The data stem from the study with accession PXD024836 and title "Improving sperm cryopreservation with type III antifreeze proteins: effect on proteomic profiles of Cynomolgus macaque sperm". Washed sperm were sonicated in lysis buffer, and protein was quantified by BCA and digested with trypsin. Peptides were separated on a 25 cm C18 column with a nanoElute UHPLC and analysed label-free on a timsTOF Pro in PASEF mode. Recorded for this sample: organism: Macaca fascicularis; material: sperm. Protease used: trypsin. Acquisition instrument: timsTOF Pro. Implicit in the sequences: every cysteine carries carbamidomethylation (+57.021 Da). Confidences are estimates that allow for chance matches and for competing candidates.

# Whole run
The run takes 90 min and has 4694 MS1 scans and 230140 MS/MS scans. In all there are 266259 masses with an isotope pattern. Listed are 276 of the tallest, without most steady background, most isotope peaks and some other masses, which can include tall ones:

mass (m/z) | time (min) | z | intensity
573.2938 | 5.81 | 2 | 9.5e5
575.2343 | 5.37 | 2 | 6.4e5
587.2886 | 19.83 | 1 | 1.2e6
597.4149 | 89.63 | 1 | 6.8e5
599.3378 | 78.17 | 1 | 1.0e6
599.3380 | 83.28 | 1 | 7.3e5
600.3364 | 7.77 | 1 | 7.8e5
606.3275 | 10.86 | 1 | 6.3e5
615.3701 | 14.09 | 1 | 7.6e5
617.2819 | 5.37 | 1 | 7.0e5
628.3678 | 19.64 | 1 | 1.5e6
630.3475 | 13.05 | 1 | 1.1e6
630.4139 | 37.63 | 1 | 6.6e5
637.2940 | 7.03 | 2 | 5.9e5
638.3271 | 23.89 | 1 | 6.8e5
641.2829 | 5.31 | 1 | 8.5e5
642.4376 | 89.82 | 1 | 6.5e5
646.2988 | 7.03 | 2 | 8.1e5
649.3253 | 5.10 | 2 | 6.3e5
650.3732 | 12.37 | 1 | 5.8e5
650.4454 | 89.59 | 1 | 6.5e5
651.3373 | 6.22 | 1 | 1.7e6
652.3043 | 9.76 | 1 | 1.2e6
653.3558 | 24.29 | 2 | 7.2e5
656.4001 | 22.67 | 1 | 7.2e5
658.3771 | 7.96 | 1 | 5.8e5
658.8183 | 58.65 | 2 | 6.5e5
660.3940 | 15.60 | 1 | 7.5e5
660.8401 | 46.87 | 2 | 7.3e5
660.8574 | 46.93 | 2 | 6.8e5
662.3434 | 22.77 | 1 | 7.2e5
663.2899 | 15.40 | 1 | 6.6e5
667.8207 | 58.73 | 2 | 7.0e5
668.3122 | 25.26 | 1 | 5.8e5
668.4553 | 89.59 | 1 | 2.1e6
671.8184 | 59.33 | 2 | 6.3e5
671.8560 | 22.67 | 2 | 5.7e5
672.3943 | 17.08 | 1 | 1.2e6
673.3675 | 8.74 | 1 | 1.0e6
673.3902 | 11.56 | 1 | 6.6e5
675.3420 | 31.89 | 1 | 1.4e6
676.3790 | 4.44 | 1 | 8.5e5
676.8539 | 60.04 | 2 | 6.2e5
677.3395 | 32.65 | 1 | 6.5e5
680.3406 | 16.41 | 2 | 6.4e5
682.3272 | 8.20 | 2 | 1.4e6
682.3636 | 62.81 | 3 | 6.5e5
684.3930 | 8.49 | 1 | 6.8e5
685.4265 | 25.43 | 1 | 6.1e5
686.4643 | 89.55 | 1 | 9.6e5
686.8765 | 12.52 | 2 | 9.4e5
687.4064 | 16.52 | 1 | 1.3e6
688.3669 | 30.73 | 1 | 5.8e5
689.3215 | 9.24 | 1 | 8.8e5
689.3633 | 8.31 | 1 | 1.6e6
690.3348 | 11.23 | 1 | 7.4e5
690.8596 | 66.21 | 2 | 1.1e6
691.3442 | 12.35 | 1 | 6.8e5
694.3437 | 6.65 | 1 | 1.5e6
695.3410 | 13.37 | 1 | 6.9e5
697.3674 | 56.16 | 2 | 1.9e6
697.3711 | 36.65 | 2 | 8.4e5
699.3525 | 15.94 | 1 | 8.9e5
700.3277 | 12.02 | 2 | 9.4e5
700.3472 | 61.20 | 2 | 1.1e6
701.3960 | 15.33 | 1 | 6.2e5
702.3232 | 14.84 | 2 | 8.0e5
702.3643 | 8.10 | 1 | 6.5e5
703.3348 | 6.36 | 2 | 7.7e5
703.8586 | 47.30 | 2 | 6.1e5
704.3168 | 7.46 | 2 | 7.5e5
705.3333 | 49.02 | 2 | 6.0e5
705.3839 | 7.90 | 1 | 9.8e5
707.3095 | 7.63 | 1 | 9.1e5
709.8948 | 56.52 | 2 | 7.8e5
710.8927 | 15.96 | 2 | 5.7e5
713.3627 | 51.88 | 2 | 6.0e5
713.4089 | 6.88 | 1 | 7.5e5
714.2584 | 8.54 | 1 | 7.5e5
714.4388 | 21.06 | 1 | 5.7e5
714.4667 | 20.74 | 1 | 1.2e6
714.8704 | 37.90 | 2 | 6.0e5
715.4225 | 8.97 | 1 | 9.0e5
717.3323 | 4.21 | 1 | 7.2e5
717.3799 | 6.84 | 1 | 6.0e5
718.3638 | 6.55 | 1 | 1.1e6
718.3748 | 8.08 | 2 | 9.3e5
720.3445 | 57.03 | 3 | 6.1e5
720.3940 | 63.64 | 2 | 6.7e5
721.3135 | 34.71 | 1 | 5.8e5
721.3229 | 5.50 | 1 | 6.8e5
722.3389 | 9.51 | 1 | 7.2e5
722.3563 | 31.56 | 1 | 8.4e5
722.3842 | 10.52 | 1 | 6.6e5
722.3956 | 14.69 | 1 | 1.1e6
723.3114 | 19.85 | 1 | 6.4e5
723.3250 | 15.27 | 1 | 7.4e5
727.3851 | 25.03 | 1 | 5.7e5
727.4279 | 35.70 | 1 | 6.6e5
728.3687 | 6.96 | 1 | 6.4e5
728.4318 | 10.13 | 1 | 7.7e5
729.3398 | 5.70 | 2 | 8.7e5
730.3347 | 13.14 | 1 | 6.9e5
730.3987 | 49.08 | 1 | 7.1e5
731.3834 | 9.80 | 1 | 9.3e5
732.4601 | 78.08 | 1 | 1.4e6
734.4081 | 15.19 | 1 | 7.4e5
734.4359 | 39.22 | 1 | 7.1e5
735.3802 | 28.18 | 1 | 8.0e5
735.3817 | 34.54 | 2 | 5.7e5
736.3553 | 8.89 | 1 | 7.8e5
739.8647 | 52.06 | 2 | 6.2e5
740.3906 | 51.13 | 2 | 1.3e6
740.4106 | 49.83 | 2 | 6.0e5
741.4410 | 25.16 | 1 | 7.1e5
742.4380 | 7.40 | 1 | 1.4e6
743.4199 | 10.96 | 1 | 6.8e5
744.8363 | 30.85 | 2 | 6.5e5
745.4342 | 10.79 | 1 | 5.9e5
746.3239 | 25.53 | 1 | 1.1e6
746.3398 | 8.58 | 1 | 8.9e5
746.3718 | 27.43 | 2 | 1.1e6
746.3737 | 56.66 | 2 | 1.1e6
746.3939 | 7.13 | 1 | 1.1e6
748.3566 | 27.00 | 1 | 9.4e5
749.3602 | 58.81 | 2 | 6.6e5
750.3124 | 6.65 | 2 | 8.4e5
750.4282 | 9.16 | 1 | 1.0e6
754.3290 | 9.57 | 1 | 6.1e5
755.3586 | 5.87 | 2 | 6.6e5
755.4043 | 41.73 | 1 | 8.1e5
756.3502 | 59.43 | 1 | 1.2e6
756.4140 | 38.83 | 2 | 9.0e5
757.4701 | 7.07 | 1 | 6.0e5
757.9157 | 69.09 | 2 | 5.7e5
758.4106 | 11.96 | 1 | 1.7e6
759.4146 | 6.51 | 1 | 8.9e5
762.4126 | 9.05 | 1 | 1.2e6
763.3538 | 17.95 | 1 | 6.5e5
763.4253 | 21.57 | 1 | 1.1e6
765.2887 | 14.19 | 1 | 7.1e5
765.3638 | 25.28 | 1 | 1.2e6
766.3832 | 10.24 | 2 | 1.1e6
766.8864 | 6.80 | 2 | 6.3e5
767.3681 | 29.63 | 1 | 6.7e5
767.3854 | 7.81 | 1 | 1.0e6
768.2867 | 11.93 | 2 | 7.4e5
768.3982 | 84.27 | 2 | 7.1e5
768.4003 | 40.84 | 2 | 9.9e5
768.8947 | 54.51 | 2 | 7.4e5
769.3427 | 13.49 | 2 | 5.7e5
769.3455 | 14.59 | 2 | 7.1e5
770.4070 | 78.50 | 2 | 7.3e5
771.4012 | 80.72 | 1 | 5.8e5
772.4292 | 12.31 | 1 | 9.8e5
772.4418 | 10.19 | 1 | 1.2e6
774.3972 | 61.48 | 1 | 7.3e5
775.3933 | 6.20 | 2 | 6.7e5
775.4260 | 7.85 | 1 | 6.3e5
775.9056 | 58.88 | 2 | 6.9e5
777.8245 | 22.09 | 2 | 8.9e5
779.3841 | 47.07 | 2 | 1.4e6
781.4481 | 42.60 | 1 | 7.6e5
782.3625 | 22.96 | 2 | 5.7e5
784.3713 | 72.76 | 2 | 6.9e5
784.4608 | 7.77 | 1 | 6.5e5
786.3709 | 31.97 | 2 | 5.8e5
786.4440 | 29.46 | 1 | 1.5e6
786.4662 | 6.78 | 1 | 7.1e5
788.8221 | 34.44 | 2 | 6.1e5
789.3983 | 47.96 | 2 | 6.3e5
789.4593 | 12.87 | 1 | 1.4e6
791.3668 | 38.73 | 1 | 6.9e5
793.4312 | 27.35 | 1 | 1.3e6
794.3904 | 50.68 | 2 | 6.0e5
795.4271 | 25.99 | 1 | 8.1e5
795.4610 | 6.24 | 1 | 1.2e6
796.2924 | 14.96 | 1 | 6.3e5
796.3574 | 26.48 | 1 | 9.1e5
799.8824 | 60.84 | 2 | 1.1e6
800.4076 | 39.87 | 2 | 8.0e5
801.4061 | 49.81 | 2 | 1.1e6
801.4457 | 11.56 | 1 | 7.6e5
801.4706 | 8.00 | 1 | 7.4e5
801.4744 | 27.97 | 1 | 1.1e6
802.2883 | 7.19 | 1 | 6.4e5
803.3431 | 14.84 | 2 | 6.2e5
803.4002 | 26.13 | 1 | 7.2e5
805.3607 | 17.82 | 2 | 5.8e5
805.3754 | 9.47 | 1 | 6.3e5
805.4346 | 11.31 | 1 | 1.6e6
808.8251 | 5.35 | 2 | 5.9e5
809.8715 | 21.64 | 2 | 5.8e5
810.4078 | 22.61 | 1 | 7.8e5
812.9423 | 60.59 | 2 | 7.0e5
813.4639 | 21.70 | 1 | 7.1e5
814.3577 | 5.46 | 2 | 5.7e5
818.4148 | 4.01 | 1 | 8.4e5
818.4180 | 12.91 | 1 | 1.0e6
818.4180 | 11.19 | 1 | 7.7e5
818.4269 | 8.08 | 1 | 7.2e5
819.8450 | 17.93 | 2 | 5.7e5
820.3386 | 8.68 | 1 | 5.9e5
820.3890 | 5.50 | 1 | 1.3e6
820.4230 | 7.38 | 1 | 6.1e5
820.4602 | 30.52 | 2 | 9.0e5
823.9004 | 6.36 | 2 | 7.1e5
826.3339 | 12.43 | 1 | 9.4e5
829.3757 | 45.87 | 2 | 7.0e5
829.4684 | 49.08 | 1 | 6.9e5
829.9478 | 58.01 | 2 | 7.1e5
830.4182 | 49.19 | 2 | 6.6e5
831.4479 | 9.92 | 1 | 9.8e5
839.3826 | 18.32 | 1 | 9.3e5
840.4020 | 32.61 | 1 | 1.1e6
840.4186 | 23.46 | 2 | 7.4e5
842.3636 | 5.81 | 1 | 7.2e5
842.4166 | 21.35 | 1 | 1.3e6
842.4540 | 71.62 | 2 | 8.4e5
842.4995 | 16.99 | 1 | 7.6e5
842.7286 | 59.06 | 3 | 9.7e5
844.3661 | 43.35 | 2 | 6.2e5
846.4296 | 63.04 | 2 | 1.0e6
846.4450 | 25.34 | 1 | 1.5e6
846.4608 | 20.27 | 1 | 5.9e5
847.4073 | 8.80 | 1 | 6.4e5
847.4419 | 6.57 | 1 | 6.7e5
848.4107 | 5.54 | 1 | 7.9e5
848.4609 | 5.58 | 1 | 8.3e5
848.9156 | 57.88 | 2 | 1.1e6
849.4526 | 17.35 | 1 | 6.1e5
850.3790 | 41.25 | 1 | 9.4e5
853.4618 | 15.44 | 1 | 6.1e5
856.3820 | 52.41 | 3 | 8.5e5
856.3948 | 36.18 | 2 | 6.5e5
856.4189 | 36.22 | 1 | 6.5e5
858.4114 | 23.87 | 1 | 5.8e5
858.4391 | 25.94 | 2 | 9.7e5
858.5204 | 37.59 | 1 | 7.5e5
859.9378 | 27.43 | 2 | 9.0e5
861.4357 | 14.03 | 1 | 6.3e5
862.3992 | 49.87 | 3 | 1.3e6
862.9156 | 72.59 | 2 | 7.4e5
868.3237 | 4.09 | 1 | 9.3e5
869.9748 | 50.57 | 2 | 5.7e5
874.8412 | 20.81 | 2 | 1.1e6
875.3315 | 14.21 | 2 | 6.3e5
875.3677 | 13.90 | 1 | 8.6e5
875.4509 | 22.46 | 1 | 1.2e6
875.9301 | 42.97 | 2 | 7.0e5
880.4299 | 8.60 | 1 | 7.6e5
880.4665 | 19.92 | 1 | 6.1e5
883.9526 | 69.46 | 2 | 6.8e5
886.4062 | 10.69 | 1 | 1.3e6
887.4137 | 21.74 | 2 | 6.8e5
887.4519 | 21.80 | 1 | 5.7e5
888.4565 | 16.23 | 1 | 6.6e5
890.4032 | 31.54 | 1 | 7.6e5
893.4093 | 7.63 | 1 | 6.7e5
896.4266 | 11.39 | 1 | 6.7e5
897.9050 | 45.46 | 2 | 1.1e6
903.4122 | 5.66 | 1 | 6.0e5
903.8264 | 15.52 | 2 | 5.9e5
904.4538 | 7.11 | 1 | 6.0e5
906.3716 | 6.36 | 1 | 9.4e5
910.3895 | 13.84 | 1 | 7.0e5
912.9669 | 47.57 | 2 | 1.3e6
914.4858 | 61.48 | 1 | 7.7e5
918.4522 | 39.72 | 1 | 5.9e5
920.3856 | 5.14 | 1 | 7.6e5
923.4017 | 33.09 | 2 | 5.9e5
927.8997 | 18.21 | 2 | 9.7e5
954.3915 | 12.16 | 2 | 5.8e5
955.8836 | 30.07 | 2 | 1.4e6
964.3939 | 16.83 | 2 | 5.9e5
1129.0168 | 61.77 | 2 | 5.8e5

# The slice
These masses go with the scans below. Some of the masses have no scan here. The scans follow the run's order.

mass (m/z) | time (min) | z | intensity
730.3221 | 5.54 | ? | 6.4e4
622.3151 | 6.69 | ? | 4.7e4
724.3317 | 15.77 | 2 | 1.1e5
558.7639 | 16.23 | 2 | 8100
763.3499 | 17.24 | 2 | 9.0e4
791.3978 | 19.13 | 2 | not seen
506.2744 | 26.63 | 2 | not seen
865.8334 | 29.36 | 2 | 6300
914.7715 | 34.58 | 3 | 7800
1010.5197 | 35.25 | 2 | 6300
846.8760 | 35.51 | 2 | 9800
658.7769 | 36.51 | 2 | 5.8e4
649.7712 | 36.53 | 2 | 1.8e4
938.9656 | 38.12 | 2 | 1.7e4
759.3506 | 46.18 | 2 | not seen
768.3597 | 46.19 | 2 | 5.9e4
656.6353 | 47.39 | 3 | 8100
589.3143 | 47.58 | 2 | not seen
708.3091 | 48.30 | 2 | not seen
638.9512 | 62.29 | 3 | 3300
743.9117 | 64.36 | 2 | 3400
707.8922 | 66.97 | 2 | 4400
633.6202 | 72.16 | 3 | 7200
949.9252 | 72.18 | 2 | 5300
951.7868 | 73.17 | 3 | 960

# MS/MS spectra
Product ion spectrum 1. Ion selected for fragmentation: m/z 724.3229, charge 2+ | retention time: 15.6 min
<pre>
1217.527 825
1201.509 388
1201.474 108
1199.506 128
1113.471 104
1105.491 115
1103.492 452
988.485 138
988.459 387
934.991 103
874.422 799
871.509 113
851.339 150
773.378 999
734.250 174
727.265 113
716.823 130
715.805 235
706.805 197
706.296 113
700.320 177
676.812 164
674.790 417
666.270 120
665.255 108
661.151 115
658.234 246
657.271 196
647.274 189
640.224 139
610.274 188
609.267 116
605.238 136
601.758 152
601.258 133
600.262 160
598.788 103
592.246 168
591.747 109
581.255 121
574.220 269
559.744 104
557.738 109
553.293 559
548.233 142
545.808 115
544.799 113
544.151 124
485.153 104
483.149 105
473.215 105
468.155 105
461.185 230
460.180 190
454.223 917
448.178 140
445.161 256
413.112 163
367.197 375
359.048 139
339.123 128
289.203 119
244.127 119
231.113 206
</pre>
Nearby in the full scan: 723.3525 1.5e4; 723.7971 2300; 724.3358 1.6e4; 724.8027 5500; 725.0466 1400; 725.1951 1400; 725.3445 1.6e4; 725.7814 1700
Fragment ions:
| m/z | ion |
|---|---|
| 367.197 | y3+ |
| 454.223 | y4+ |
| 553.293 | y5+ |
| 773.378 | y7+ |
| 874.422 | y8+ |
| 988.485 | y9+ |
| 1103.492 | y10+ |
| 1217.527 | y11+ |
| 609.267 | y11++ |
| 674.790 | y12++ |
| 231.113 | b2+ |
| 460.180 | b4+ |
| 574.220 | b5+ |
| 1199.506 | y11-H2O+ |
| 600.262 | y11-H2O++ |
| 666.270 | y12-NH3++ |
| 657.271 | b6-H2O+ |
| 658.234 | b6-NH3+ |
| 715.805 | parent-NH3++ |
| 244.127 | VSG internal |
| 445.161 | NDNT internal |
Best hit: VMNDNTGYVSGYK (prob. 99%)

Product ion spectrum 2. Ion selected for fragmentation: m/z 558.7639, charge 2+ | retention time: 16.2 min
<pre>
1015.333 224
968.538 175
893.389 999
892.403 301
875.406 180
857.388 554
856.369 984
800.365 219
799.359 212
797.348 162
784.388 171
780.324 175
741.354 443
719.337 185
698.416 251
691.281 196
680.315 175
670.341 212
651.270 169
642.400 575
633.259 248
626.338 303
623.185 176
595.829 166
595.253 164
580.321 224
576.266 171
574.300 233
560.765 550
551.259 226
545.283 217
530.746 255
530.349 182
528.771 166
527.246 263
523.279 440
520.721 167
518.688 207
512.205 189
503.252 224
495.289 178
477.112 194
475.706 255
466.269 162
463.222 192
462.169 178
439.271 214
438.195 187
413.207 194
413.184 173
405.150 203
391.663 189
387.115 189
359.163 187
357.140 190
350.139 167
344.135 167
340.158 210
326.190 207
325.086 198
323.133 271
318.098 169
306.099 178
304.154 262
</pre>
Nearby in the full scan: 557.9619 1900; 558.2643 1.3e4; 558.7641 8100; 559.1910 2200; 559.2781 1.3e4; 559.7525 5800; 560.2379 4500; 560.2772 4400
Fragment ions: none made
Best hit: unassigned

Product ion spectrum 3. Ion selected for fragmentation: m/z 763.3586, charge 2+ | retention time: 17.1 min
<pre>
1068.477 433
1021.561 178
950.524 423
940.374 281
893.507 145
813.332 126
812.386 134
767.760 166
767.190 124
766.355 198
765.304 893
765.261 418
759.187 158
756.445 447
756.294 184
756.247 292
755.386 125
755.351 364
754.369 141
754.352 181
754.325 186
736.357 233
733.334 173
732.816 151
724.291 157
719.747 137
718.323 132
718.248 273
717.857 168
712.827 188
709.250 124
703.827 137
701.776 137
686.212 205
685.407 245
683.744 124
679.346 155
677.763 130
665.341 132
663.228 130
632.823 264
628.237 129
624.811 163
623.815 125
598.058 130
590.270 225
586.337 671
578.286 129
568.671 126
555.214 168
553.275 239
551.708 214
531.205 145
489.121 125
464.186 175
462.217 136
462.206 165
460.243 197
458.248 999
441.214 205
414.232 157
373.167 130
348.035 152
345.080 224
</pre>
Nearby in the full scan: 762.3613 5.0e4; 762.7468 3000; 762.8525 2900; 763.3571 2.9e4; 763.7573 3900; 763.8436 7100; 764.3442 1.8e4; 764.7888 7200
Fragment ions:
| m/z | ion |
|---|---|
| 458.248 | y3+ |
| 586.337 | y4+ |
| 685.407 | y5+ |
| 756.445 | y6+ |
| 893.507 | y7+ |
| 950.524 | y8+ |
| 1021.561 | y9+ |
| 632.823 | y11++ |
| 940.374 | b9+ |
| 1068.477 | b10+ |
| 441.214 | y3-NH3+ |
| 623.815 | y11-H2O++ |
| 703.827 | y12-H2O++ |
| 754.352 | parent-H2O++ |
Best hit: TCQDAGHAVKPWR (prob. 99%)

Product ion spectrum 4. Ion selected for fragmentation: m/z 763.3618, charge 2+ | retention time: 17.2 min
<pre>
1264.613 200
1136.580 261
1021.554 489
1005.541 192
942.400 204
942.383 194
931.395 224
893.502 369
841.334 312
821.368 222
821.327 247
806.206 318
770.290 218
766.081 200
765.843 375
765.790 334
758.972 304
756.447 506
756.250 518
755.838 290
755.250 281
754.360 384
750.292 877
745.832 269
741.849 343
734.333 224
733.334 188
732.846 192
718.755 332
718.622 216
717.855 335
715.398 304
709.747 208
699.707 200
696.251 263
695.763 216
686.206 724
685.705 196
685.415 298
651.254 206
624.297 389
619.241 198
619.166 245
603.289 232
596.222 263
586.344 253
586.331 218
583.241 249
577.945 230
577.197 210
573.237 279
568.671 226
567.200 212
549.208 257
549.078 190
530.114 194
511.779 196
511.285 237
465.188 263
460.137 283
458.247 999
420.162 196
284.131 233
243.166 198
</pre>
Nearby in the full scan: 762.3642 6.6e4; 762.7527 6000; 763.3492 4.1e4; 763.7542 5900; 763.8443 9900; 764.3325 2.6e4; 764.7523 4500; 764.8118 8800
Same precursor as scan 3 and at about the same time. The peaks in common include that scan's y3+, y4+, y5+, y6+, y7+ and y9+.
Fragment ions:
| m/z | ion |
|---|---|
| 458.247 | y3+ |
| 586.344 | y4+ |
| 685.415 | y5+ |
| 756.447 | y6+ |
| 893.502 | y7+ |
| 1021.554 | y9+ |
| 511.285 | y9++ |
| 1136.580 | y10+ |
| 770.290 | b7+ |
| 841.334 | b8+ |
| 754.360 | parent-H2O++ |
Best hit: TCQDAGHAVKPWR (prob. 99%)

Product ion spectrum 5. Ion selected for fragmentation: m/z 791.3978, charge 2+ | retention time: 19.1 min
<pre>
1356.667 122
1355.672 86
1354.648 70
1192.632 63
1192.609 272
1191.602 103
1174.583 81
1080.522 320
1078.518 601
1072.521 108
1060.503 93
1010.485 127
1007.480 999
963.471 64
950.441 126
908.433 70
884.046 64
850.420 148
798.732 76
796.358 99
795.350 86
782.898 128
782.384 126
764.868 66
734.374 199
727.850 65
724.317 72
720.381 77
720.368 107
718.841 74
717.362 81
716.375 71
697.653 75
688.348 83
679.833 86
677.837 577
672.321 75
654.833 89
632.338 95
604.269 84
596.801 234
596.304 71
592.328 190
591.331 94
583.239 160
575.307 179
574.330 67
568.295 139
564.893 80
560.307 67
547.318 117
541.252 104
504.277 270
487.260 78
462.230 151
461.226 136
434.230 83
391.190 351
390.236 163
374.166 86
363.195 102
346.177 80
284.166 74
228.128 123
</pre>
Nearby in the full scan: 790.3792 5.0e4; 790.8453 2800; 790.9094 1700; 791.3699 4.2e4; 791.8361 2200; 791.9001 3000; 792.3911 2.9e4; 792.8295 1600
Fragment ions:
| m/z | ion |
|---|---|
| 284.166 | y2+ |
| 591.331 | y5+ |
| 720.381 | y6+ |
| 1007.480 | y9+ |
| 1078.518 | y10+ |
| 1191.602 | y11+ |
| 596.304 | y11++ |
| 1354.648 | y12+ |
| 677.837 | y12++ |
| 734.374 | y13++ |
| 391.190 | b3+ |
| 504.277 | b4+ |
| 575.307 | b5+ |
| 632.338 | b6+ |
| 1060.503 | y10-H2O+ |
| 1174.583 | y11-NH3+ |
| 374.166 | b3-NH3+ |
| 363.195 | a3+ |
| 547.318 | a5+ |
| 782.384 | parent-H2O++ |
| 390.236 | IYL internal |
Best hit: NIYLAGTEEGHIHK (prob. 99%)

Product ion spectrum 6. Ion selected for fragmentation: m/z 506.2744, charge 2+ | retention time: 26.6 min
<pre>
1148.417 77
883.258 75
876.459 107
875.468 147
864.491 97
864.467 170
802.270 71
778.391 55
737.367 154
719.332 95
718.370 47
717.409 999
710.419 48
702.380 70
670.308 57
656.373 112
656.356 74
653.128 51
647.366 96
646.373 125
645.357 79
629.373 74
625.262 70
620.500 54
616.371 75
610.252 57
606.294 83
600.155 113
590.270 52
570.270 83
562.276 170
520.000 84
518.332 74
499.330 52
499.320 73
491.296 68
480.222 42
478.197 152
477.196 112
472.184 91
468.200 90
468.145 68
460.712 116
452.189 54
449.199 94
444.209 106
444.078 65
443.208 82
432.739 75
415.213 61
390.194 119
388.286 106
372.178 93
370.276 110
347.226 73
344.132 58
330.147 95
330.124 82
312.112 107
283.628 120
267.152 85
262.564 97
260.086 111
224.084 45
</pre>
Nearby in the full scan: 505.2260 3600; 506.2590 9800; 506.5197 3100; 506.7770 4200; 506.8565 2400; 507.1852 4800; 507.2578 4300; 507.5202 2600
Fragment ions:
| m/z | ion |
|---|---|
| 388.286 | y3+ |
| 646.373 | y5+ |
| 717.409 | y6+ |
| 864.491 | y7+ |
| 432.739 | y7++ |
| 499.320 | y4-H2O+ |
| 719.332 | b6-H2O+ |
| 267.152 | a2+ |
| 443.208 | AEEI internal |
| 477.196 | FAEE internal |
Best hit: FFAEEIKK (prob. 95%)

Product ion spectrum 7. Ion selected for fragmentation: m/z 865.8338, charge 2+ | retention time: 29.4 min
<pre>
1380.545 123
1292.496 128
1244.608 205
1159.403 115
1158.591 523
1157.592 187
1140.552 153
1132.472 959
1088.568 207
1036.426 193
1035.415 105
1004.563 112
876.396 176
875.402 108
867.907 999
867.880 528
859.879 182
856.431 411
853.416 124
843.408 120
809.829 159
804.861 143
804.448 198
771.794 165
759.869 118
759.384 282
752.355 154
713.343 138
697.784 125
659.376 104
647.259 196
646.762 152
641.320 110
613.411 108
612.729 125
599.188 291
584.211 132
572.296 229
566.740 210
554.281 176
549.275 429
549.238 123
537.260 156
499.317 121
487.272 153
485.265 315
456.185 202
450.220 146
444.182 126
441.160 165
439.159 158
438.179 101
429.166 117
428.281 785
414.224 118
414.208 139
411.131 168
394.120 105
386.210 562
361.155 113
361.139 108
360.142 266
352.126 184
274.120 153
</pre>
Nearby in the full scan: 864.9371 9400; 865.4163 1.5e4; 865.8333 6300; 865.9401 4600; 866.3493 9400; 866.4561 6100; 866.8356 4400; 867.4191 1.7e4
Fragment ions:
| m/z | ion |
|---|---|
| 386.210 | y3+ |
| 549.275 | y4+ |
| 875.402 | y6+ |
| 1035.415 | y7+ |
| 1132.472 | y8+ |
| 566.740 | y8++ |
| 1292.496 | y9+ |
| 646.762 | y9++ |
| 771.794 | y11++ |
| 352.126 | b3+ |
| 439.159 | b4+ |
| 599.188 | b5+ |
| 584.211 | PCYY internal |
| 647.259 | y9++ 13C |
Best hit: GMYSCPCYYYPNR (prob. 99%)

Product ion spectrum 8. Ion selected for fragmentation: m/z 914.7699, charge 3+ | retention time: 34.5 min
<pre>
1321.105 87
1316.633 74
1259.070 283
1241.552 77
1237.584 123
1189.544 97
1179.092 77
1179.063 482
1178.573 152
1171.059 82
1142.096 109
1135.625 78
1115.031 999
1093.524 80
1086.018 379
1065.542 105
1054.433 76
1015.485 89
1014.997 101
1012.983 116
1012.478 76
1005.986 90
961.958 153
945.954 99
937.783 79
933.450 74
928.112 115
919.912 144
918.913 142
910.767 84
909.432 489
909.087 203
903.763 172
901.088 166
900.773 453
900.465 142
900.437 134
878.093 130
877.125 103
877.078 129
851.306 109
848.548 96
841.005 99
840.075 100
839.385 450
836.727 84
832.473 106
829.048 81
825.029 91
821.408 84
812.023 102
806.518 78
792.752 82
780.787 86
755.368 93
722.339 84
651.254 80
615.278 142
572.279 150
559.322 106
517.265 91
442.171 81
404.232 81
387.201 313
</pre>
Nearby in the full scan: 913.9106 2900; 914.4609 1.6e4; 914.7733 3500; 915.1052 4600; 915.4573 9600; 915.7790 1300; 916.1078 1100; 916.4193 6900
Fragment ions:
| m/z | ion |
|---|---|
| 933.450 | y16++ |
| 961.958 | y17++ |
| 1012.478 | y18++ |
| 1086.018 | y19++ |
| 839.385 | y22+++ |
| 877.078 | y23+++ |
| 387.201 | b3+ |
| 572.279 | b5+ |
| 1189.544 | b21-NH3++ |
| 909.087 | parent-NH3+++ |
| 1012.983 | y18++ 13C |
Best hit: IICQGFTGKQGTFHSQQALEYGTK[Carbamyl] (prob. 25%); alternatively IICQGFTGK[Carbamyl]QGTFHSQQALEYGTK (prob. 15%)

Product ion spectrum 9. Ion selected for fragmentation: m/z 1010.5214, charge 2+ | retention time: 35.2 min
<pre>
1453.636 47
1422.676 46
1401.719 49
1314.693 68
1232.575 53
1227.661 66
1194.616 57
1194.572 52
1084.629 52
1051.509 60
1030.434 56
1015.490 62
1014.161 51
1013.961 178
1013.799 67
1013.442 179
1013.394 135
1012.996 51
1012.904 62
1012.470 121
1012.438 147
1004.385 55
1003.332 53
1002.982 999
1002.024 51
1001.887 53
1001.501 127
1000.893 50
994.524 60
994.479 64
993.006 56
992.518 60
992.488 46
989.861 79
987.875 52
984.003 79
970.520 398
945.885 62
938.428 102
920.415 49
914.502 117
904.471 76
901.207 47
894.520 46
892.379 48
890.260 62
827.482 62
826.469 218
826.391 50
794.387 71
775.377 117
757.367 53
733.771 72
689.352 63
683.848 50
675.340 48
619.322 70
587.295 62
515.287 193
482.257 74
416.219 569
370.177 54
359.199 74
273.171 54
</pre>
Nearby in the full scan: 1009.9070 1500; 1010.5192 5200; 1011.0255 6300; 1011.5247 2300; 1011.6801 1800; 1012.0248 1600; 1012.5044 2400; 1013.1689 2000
Fragment ions:
| m/z | ion |
|---|---|
| 359.199 | y3+ |
| 416.219 | y4+ |
| 515.287 | y5+ |
| 826.469 | y8+ |
| 970.520 | y10+ |
| 1227.661 | y13+ |
| 1314.693 | y14+ |
| 1401.719 | y15+ |
| 619.322 | b6+ |
| 1194.572 | b13+ |
| 775.377 | b8-H2O+ |
Best hit: ITTTTTSSSGLGSPTIVGSPR (prob. 90%)

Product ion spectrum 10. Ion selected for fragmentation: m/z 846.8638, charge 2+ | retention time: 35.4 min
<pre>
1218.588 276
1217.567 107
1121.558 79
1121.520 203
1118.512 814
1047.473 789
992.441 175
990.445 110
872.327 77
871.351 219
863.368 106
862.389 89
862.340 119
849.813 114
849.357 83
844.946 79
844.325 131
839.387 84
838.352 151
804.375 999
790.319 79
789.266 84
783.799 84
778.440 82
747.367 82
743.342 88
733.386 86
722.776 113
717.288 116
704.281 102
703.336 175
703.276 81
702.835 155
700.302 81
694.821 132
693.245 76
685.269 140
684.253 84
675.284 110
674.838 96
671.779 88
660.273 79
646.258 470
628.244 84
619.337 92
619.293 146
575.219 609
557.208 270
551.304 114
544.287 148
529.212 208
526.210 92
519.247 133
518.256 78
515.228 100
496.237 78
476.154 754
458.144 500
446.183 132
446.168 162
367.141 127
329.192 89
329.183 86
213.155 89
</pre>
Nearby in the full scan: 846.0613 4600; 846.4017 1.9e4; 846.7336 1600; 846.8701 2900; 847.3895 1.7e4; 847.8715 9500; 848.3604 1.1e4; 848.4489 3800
Fragment ions:
| m/z | ion |
|---|---|
| 518.256 | y5+ |
| 619.293 | y6+ |
| 747.367 | y7+ |
| 804.375 | y8+ |
| 990.445 | y9+ |
| 1047.473 | y10+ |
| 1118.512 | y11+ |
| 1217.567 | y12+ |
| 476.154 | b3+ |
| 575.219 | b4+ |
| 646.258 | b5+ |
| 703.276 | b6+ |
| 515.228 | y10-H2O++ |
| 458.144 | b3-H2O+ |
| 557.208 | b4-H2O+ |
| 628.244 | b5-H2O+ |
| 685.269 | b6-H2O+ |
| 871.351 | b7-H2O+ |
| 675.284 | a6+ |
| 838.352 | parent-NH3++ |
| 446.183 | CWV internal |
Best hit: ECWVAGWGQTNAADK (prob. 99%)

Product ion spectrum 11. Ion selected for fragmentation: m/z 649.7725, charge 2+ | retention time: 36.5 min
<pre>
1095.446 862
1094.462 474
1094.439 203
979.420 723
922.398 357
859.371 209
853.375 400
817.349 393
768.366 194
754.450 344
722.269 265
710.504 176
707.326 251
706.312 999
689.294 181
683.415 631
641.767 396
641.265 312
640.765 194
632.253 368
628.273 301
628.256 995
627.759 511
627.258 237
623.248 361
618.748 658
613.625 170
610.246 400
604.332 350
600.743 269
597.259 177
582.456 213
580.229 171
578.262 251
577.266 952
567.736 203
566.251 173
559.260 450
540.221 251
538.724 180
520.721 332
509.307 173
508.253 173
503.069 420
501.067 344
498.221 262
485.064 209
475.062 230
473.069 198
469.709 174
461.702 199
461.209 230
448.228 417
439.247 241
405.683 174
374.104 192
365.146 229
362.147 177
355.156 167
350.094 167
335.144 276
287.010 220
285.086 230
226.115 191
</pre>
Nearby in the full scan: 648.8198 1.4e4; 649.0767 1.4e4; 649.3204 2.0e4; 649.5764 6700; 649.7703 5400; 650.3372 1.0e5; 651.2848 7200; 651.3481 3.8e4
Fragment ions:
| m/z | ion |
|---|---|
| 335.144 | y2+ |
| 448.228 | y3+ |
| 577.266 | y4+ |
| 706.312 | y5+ |
| 853.375 | y6+ |
| 922.398 | y7+ |
| 461.702 | y7++ |
| 979.420 | y8+ |
| 1094.439 | y9+ |
| 722.269 | b7+ |
| 559.260 | y4-H2O+ |
| 689.294 | y5-NH3+ |
| 538.724 | y9-H2O++ |
| 640.765 | parent-H2O++ |
| 641.265 | parent-NH3++ |
| 641.767 | parent-NH3++ 13C |
Best hit: GFDGS[Dehydrated]FEELCR (prob. 90%)

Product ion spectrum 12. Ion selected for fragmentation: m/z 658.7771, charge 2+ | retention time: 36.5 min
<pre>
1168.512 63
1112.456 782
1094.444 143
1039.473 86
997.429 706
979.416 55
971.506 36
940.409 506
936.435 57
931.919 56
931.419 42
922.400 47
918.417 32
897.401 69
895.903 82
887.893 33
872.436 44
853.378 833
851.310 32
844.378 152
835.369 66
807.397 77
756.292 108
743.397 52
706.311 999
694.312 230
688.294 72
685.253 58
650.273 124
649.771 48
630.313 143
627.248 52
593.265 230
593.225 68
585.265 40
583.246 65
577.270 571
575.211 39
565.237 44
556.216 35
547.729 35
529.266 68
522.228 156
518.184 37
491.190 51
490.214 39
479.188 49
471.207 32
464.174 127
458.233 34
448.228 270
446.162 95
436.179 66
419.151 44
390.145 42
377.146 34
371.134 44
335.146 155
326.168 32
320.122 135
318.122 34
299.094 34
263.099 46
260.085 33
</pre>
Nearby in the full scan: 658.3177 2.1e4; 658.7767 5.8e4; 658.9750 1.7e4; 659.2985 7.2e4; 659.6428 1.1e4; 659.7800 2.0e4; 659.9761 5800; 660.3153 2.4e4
Against scan 11, the neutral mass is about 18.01 Da heavier. Shared peaks include that scan's y2+, y3+, y4+, y5+ and y6+. Moved by the same mass: that scan's y7+ to 940.409, y8+ to 997.429, y9+ to 1112.456.
Fragment ions:
| m/z | ion |
|---|---|
| 335.146 | y2+ |
| 448.228 | y3+ |
| 577.270 | y4+ |
| 706.311 | y5+ |
| 853.378 | y6+ |
| 940.409 | y7+ |
| 997.429 | y8+ |
| 1112.456 | y9+ |
| 320.122 | b3+ |
| 377.146 | b4+ |
| 464.174 | b5+ |
| 318.122 | y2-NH3+ |
| 835.369 | y6-H2O+ |
| 922.400 | y7-H2O+ |
| 979.416 | y8-H2O+ |
| 490.214 | y8-H2O++ |
| 1094.444 | y9-H2O+ |
| 547.729 | y9-H2O++ |
| 446.162 | b5-H2O+ |
| 593.225 | b6-H2O+ |
| 851.310 | b8-H2O+ |
| 436.179 | a5+ |
| 649.771 | parent-H2O++ |
| 260.085 | DGS internal |
| 263.099 | FD internal |
Best hit: GFDGSFEELCR (prob. 99%)
Probably co-isolated: IASEMAHEAVELTAAEM[Oxidation]R, 3+, precursor 658.97. Ions: y4+ 522.228, y5+ 593.265, y6+ 694.312, y7+ 807.397, y8+ 936.435, b10+ 1039.473, b11+ 1168.512

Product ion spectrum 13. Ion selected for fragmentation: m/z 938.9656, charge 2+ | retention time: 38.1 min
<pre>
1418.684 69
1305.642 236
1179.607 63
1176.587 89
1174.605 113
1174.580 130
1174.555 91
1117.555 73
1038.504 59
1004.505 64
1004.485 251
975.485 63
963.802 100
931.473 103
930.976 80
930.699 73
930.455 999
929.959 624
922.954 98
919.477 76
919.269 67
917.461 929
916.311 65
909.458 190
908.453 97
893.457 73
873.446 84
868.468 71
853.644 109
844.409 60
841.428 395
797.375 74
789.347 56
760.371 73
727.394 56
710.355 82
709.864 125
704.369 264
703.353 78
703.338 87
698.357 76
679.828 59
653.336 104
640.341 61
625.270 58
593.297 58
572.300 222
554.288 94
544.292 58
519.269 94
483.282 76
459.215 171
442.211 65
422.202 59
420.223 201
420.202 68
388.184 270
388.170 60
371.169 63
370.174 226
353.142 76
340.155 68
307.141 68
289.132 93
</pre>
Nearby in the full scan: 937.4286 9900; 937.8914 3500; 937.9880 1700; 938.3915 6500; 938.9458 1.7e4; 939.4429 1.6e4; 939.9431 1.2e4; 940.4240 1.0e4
Fragment ions:
| m/z | ion |
|---|---|
| 307.141 | y2+ |
| 420.223 | y3+ |
| 704.369 | y6+ |
| 841.428 | y7+ |
| 1004.505 | y8+ |
| 1174.605 | y10+ |
| 1305.642 | y11+ |
| 653.336 | y11++ |
| 709.864 | y12++ |
| 388.184 | b3+ |
| 459.215 | b4+ |
| 572.300 | b5+ |
| 703.338 | b6+ |
| 760.371 | b7+ |
| 873.446 | b8+ |
| 679.828 | b12++ |
| 289.132 | y2-H2O+ |
| 370.174 | b3-H2O+ |
| 554.288 | b5-H2O+ |
| 929.959 | parent-H2O++ |
| 930.455 | parent-NH3++ |
Best hit: ESK[Carbamyl]ALMGLYHGQVLCK (prob. 85%); alternatively [Carbamyl]-ESKALMGLYHGQVLCK (prob. 5%)

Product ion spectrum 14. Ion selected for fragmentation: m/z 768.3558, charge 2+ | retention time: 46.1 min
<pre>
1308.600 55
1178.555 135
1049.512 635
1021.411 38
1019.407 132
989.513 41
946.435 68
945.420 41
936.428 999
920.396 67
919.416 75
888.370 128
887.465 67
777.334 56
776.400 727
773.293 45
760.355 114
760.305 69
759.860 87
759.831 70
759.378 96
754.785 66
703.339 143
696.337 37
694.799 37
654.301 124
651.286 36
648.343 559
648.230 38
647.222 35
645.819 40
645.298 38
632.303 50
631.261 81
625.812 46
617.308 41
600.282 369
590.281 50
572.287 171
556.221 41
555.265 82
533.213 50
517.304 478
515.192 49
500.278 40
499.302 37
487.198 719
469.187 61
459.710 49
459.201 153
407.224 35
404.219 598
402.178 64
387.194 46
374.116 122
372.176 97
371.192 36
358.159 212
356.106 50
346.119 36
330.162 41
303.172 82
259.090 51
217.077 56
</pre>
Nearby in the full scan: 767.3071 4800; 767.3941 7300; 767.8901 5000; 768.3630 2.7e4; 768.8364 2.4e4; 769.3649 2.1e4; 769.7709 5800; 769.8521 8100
Fragment ions:
| m/z | ion |
|---|---|
| 303.172 | y2+ |
| 404.219 | y3+ |
| 517.304 | y4+ |
| 648.343 | y5+ |
| 776.400 | y6+ |
| 936.428 | y7+ |
| 1049.512 | y8+ |
| 1178.555 | y9+ |
| 654.301 | y10++ |
| 358.159 | b3+ |
| 487.198 | b4+ |
| 600.282 | b5+ |
| 760.305 | b6+ |
| 888.370 | b7+ |
| 1019.407 | b8+ |
| 387.194 | y3-NH3+ |
| 500.278 | y4-NH3+ |
| 759.378 | y6-NH3+ |
| 459.710 | y7-H2O++ |
| 645.298 | y10-H2O++ |
| 469.187 | b4-H2O+ |
| 330.162 | a3+ |
| 459.201 | a4+ |
| 572.287 | a5+ |
| 259.090 | EE internal |
| 356.106 | DEE-H2O internal |
| 372.176 | EEL internal |
| 374.116 | DEE internal |
| 402.178 | LCQ internal |
| 533.213 | LCQM internal |
Best hit: LDEELCQMLTQR (prob. 99%)

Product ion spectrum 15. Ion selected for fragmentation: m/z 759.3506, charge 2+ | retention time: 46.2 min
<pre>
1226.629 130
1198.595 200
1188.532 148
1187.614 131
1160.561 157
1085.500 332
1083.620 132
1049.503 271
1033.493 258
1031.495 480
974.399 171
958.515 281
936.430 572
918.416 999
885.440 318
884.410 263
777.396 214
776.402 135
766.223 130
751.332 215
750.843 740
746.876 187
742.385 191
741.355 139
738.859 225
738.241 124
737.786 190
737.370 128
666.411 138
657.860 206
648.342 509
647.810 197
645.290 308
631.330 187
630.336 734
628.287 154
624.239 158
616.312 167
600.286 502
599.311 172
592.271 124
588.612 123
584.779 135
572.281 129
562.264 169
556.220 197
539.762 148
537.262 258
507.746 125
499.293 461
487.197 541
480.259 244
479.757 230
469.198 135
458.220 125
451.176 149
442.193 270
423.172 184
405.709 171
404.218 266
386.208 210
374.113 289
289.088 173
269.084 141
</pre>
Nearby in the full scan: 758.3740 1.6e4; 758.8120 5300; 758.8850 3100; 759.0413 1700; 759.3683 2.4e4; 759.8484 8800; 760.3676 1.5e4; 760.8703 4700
Fragment ions: none made
Best hit: none found

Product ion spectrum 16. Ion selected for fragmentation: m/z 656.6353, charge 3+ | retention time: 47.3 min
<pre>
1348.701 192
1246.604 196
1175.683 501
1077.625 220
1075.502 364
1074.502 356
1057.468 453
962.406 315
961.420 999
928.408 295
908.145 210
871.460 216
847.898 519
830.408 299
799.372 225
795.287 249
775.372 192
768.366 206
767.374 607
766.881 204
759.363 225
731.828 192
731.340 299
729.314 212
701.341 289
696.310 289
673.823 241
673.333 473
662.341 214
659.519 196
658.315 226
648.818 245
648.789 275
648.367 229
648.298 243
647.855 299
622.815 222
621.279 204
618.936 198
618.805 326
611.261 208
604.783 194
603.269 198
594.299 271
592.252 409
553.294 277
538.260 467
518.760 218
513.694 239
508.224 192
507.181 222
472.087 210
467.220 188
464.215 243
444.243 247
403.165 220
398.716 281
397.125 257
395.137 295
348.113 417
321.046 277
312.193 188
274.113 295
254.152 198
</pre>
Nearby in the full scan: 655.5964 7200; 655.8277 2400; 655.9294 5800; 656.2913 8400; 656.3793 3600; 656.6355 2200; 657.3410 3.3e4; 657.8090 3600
Fragment ions:
| m/z | ion |
|---|---|
| 696.310 | y5+ |
| 961.420 | y8+ |
| 1074.502 | y9+ |
| 594.299 | y10++ |
| 622.815 | y11++ |
| 673.333 | y12++ |
| 847.898 | y15++ |
| 508.224 | b4+ |
| 1057.468 | y9-NH3+ |
| 701.341 | b13-H2O++ |
| 395.137 | CYA internal |
| 1075.502 | y9+ 13C |
Best hit: ICYADTGLLGAHFVCDR (prob. 99%)

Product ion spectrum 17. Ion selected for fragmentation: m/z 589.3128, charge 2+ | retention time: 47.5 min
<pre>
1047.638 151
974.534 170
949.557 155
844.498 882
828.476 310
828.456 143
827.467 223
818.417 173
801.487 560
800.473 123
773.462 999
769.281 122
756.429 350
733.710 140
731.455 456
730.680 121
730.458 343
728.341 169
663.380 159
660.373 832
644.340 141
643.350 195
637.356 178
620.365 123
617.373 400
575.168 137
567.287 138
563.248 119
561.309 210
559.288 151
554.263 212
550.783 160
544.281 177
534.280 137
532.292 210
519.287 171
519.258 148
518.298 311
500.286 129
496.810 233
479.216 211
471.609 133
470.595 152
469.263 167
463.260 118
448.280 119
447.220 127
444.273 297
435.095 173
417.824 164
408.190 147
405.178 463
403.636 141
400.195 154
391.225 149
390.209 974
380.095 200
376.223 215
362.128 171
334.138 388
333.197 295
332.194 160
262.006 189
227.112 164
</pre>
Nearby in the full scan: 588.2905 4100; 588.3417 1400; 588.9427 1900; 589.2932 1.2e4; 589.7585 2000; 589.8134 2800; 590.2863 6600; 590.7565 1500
Fragment ions:
| m/z | ion |
|---|---|
| 333.197 | y2+ |
| 390.209 | y3+ |
| 561.309 | y4+ |
| 660.373 | y5+ |
| 773.462 | y6+ |
| 844.498 | y7+ |
| 334.138 | b3+ |
| 405.178 | b4+ |
| 544.281 | y4-NH3+ |
| 643.350 | y5-NH3+ |
| 756.429 | y6-NH3+ |
| 827.467 | y7-NH3+ |
| 974.534 | y8-NH3+ |
| 332.194 | FAL internal |
| 447.220 | DFAL internal |
Best hit: ADFALVK[Carbamyl]GWK (prob. 90%)

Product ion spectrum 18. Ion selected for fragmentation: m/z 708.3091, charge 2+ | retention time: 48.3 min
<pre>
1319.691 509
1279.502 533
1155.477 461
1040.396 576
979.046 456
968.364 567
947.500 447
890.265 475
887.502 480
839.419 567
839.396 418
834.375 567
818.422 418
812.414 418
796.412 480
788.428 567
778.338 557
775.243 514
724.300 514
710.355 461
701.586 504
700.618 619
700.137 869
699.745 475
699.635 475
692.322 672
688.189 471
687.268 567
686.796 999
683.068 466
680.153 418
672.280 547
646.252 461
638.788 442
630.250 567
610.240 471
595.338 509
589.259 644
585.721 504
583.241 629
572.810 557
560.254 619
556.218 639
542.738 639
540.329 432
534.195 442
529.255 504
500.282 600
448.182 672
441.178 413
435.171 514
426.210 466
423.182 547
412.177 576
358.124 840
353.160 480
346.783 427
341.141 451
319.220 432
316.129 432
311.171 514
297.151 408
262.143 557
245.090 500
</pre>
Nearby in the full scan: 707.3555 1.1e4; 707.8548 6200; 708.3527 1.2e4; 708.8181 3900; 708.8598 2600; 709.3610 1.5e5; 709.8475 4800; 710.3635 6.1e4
Fragment ions:
| m/z | ion |
|---|---|
| 692.322 | y6+ |
| 839.396 | y7+ |
| 448.182 | b4+ |
| 724.300 | b6+ |
| 968.364 | b8+ |
| 245.090 | b2-NH3+ |
| 316.129 | b3-NH3+ |
Best hit: FNADEFEDMVAK (prob. 90%)

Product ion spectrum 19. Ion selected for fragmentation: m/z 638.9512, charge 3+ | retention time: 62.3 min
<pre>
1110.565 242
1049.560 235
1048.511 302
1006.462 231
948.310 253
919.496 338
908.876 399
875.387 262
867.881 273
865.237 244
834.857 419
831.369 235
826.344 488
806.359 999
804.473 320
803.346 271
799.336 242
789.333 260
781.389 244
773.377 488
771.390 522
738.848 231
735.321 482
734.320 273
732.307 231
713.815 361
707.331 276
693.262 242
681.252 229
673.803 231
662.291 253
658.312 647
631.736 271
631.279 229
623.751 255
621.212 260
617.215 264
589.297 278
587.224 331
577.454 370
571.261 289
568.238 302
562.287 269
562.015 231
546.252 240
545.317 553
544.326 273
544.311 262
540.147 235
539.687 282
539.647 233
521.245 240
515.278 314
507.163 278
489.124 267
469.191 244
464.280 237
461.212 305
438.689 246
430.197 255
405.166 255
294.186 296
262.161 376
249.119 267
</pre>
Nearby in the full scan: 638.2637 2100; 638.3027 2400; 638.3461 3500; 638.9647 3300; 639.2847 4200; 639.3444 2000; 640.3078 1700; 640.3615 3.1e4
Fragment ions:
| m/z | ion |
|---|---|
| 294.186 | y2+ |
| 544.326 | y4+ |
| 804.473 | y6+ |
| 919.496 | y7+ |
| 834.857 | y13++ |
| 515.278 | y8-H2O++ |
| 826.344 | y13-NH3++ |
Best hit: VFEDDM[Oxidation]DQDFLHLFK (prob. 90%)

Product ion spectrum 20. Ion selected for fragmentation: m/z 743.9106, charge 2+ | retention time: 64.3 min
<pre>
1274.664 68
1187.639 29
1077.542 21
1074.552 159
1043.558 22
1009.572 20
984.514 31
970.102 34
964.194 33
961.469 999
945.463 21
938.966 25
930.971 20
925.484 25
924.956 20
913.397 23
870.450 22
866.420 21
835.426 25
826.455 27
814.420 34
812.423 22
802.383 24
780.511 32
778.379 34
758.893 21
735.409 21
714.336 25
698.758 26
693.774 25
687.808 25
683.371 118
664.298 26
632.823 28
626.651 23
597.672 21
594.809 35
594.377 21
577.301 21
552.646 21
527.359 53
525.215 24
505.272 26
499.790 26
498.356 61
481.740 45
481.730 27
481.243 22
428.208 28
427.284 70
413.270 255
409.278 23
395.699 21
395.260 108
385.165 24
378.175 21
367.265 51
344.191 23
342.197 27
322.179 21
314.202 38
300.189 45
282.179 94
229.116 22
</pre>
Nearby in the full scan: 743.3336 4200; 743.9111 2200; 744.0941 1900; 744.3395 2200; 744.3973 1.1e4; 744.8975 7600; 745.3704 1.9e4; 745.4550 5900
Fragment ions:
| m/z | ion |
|---|---|
| 664.298 | y5+ |
| 961.469 | y8+ |
| 481.243 | y8++ |
| 1074.552 | y9+ |
| 1187.639 | y10+ |
| 1274.664 | y11+ |
| 300.189 | b3+ |
| 413.270 | b4+ |
| 282.179 | b3-H2O+ |
| 395.260 | b4-H2O+ |
| 735.409 | parent-NH3++ |
| 314.202 | SLL internal |
Best hit: IVSLLPSLCLSER (prob. 90%)

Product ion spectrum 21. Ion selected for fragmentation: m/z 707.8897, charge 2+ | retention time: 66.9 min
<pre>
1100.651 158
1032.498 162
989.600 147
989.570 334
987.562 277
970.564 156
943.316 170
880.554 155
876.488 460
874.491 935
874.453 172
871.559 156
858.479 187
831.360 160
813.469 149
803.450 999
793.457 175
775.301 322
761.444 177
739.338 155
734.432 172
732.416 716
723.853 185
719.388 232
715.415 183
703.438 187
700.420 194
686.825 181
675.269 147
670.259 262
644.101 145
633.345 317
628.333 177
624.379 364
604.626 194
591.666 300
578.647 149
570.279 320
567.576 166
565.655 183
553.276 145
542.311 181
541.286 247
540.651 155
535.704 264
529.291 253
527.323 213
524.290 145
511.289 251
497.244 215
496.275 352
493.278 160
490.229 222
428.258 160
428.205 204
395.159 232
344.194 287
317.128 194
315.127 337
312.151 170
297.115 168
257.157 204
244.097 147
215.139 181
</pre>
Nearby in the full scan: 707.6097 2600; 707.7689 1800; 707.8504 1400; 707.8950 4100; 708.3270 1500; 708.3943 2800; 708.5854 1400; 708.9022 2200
Fragment ions:
| m/z | ion |
|---|---|
| 633.345 | y6+ |
| 732.416 | y7+ |
| 803.450 | y8+ |
| 874.491 | y9+ |
| 987.562 | y10+ |
| 1100.651 | y11+ |
| 315.127 | b4+ |
| 428.205 | b5+ |
| 541.286 | b6+ |
| 257.157 | y2-H2O+ |
| 529.291 | y5-NH3+ |
| 542.311 | y11-NH3++ |
| 297.115 | b4-H2O+ |
Best hit: DGAAILAAVSSIAQK (prob. 90%)

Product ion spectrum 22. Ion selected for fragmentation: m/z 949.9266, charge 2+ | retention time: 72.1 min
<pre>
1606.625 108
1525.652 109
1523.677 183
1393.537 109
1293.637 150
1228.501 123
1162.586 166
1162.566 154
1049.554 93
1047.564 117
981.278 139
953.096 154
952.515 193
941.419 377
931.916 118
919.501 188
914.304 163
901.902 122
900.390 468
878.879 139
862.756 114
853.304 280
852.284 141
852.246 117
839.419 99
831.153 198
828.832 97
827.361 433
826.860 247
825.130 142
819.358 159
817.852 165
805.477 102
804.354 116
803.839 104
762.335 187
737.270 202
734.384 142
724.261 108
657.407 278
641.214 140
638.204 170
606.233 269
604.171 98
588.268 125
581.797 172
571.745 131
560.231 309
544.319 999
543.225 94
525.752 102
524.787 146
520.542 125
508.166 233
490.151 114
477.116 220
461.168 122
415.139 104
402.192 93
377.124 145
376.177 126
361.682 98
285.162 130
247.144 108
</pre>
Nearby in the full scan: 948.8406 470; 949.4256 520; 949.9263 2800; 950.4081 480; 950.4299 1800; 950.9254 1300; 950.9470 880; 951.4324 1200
Relative to scan 19, this peptide measures about 15.99 Da lighter. Shared peaks include scan 19's y4+ and y7+. Moved by the same mass, divided by the ion's charge: scan 19's y13++ to 826.860.
Fragment ions:
| m/z | ion |
|---|---|
| 544.319 | y4+ |
| 657.407 | y5+ |
| 919.501 | y7+ |
| 1047.564 | y8+ |
| 1162.586 | y9+ |
| 581.797 | y9++ |
| 1293.637 | y10+ |
| 1523.677 | y12+ |
| 762.335 | y12++ |
| 826.860 | y13++ |
| 900.390 | y14++ |
| 247.144 | b2+ |
| 606.233 | b5+ |
| 737.270 | b6+ |
| 817.852 | y13-H2O++ |
| 941.419 | parent-NH3++ |
| 827.361 | y13++ 13C |
Best hit: VFEDDMDQDFLHLFK (prob. 99%)

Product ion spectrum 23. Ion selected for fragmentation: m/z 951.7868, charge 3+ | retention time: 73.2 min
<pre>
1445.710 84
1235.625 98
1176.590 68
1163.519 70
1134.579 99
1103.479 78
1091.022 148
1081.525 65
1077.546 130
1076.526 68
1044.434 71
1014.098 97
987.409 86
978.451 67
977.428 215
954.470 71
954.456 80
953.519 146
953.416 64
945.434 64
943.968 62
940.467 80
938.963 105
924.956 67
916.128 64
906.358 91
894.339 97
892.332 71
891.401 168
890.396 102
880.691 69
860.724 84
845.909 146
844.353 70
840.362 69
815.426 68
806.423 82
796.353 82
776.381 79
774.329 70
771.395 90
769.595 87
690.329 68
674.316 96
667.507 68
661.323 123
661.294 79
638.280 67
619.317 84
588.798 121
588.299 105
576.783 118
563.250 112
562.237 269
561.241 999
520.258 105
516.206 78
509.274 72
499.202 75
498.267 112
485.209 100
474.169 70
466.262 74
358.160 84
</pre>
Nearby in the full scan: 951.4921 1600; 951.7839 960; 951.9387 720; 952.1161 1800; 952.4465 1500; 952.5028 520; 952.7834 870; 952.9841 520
Fragment ions:
| m/z | ion |
|---|---|
| 561.241 | y4+ |
| 674.316 | y5+ |
| 890.396 | y7+ |
| 977.428 | y8+ |
| 1163.519 | y9+ |
| 796.353 | y14++ |
| 1076.526 | b10+ |
| 498.267 | b5-H2O+ |
| 945.434 | b9-H2O+ |
| 1445.710 | b15-H2O+ |
Best hit: LFGPTSSLCLVSGSGVQWSDTLPECR (prob. 90%)

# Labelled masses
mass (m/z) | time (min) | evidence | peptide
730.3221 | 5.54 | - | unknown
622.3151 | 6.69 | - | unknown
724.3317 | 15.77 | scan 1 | VMNDNTGYVSGYK
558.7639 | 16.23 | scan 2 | unknown
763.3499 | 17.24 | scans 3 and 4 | TCQDAGHAVKPWR
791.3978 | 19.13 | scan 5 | NIYLAGTEEGHIHK
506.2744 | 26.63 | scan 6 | FFAEEIKK
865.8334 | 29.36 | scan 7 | GMYSCPCYYYPNR
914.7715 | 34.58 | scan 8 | IICQGFTGKQGTFHSQQALEYGTK[Carbamyl] (only a guess)
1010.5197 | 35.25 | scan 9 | ITTTTTSSSGLGSPTIVGSPR
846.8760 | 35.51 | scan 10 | ECWVAGWGQTNAADK
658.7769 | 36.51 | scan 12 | GFDGSFEELCR
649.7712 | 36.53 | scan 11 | GFDGS[Dehydrated]FEELCR
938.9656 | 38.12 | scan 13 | ESK[Carbamyl]ALMGLYHGQVLCK (site uncertain)
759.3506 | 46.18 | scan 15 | unknown
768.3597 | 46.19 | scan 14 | LDEELCQMLTQR
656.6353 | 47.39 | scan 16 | ICYADTGLLGAHFVCDR
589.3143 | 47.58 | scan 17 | ADFALVK[Carbamyl]GWK
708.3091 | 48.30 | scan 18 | FNADEFEDMVAK
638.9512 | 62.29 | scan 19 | VFEDDM[Oxidation]DQDFLHLFK
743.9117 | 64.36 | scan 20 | IVSLLPSLCLSER
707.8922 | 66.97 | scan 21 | DGAAILAAVSSIAQK
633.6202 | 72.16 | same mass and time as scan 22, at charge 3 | VFEDDMDQDFLHLFK
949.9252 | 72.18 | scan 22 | VFEDDMDQDFLHLFK
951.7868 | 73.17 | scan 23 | LFGPTSSLCLVSGSGVQWSDTLPECR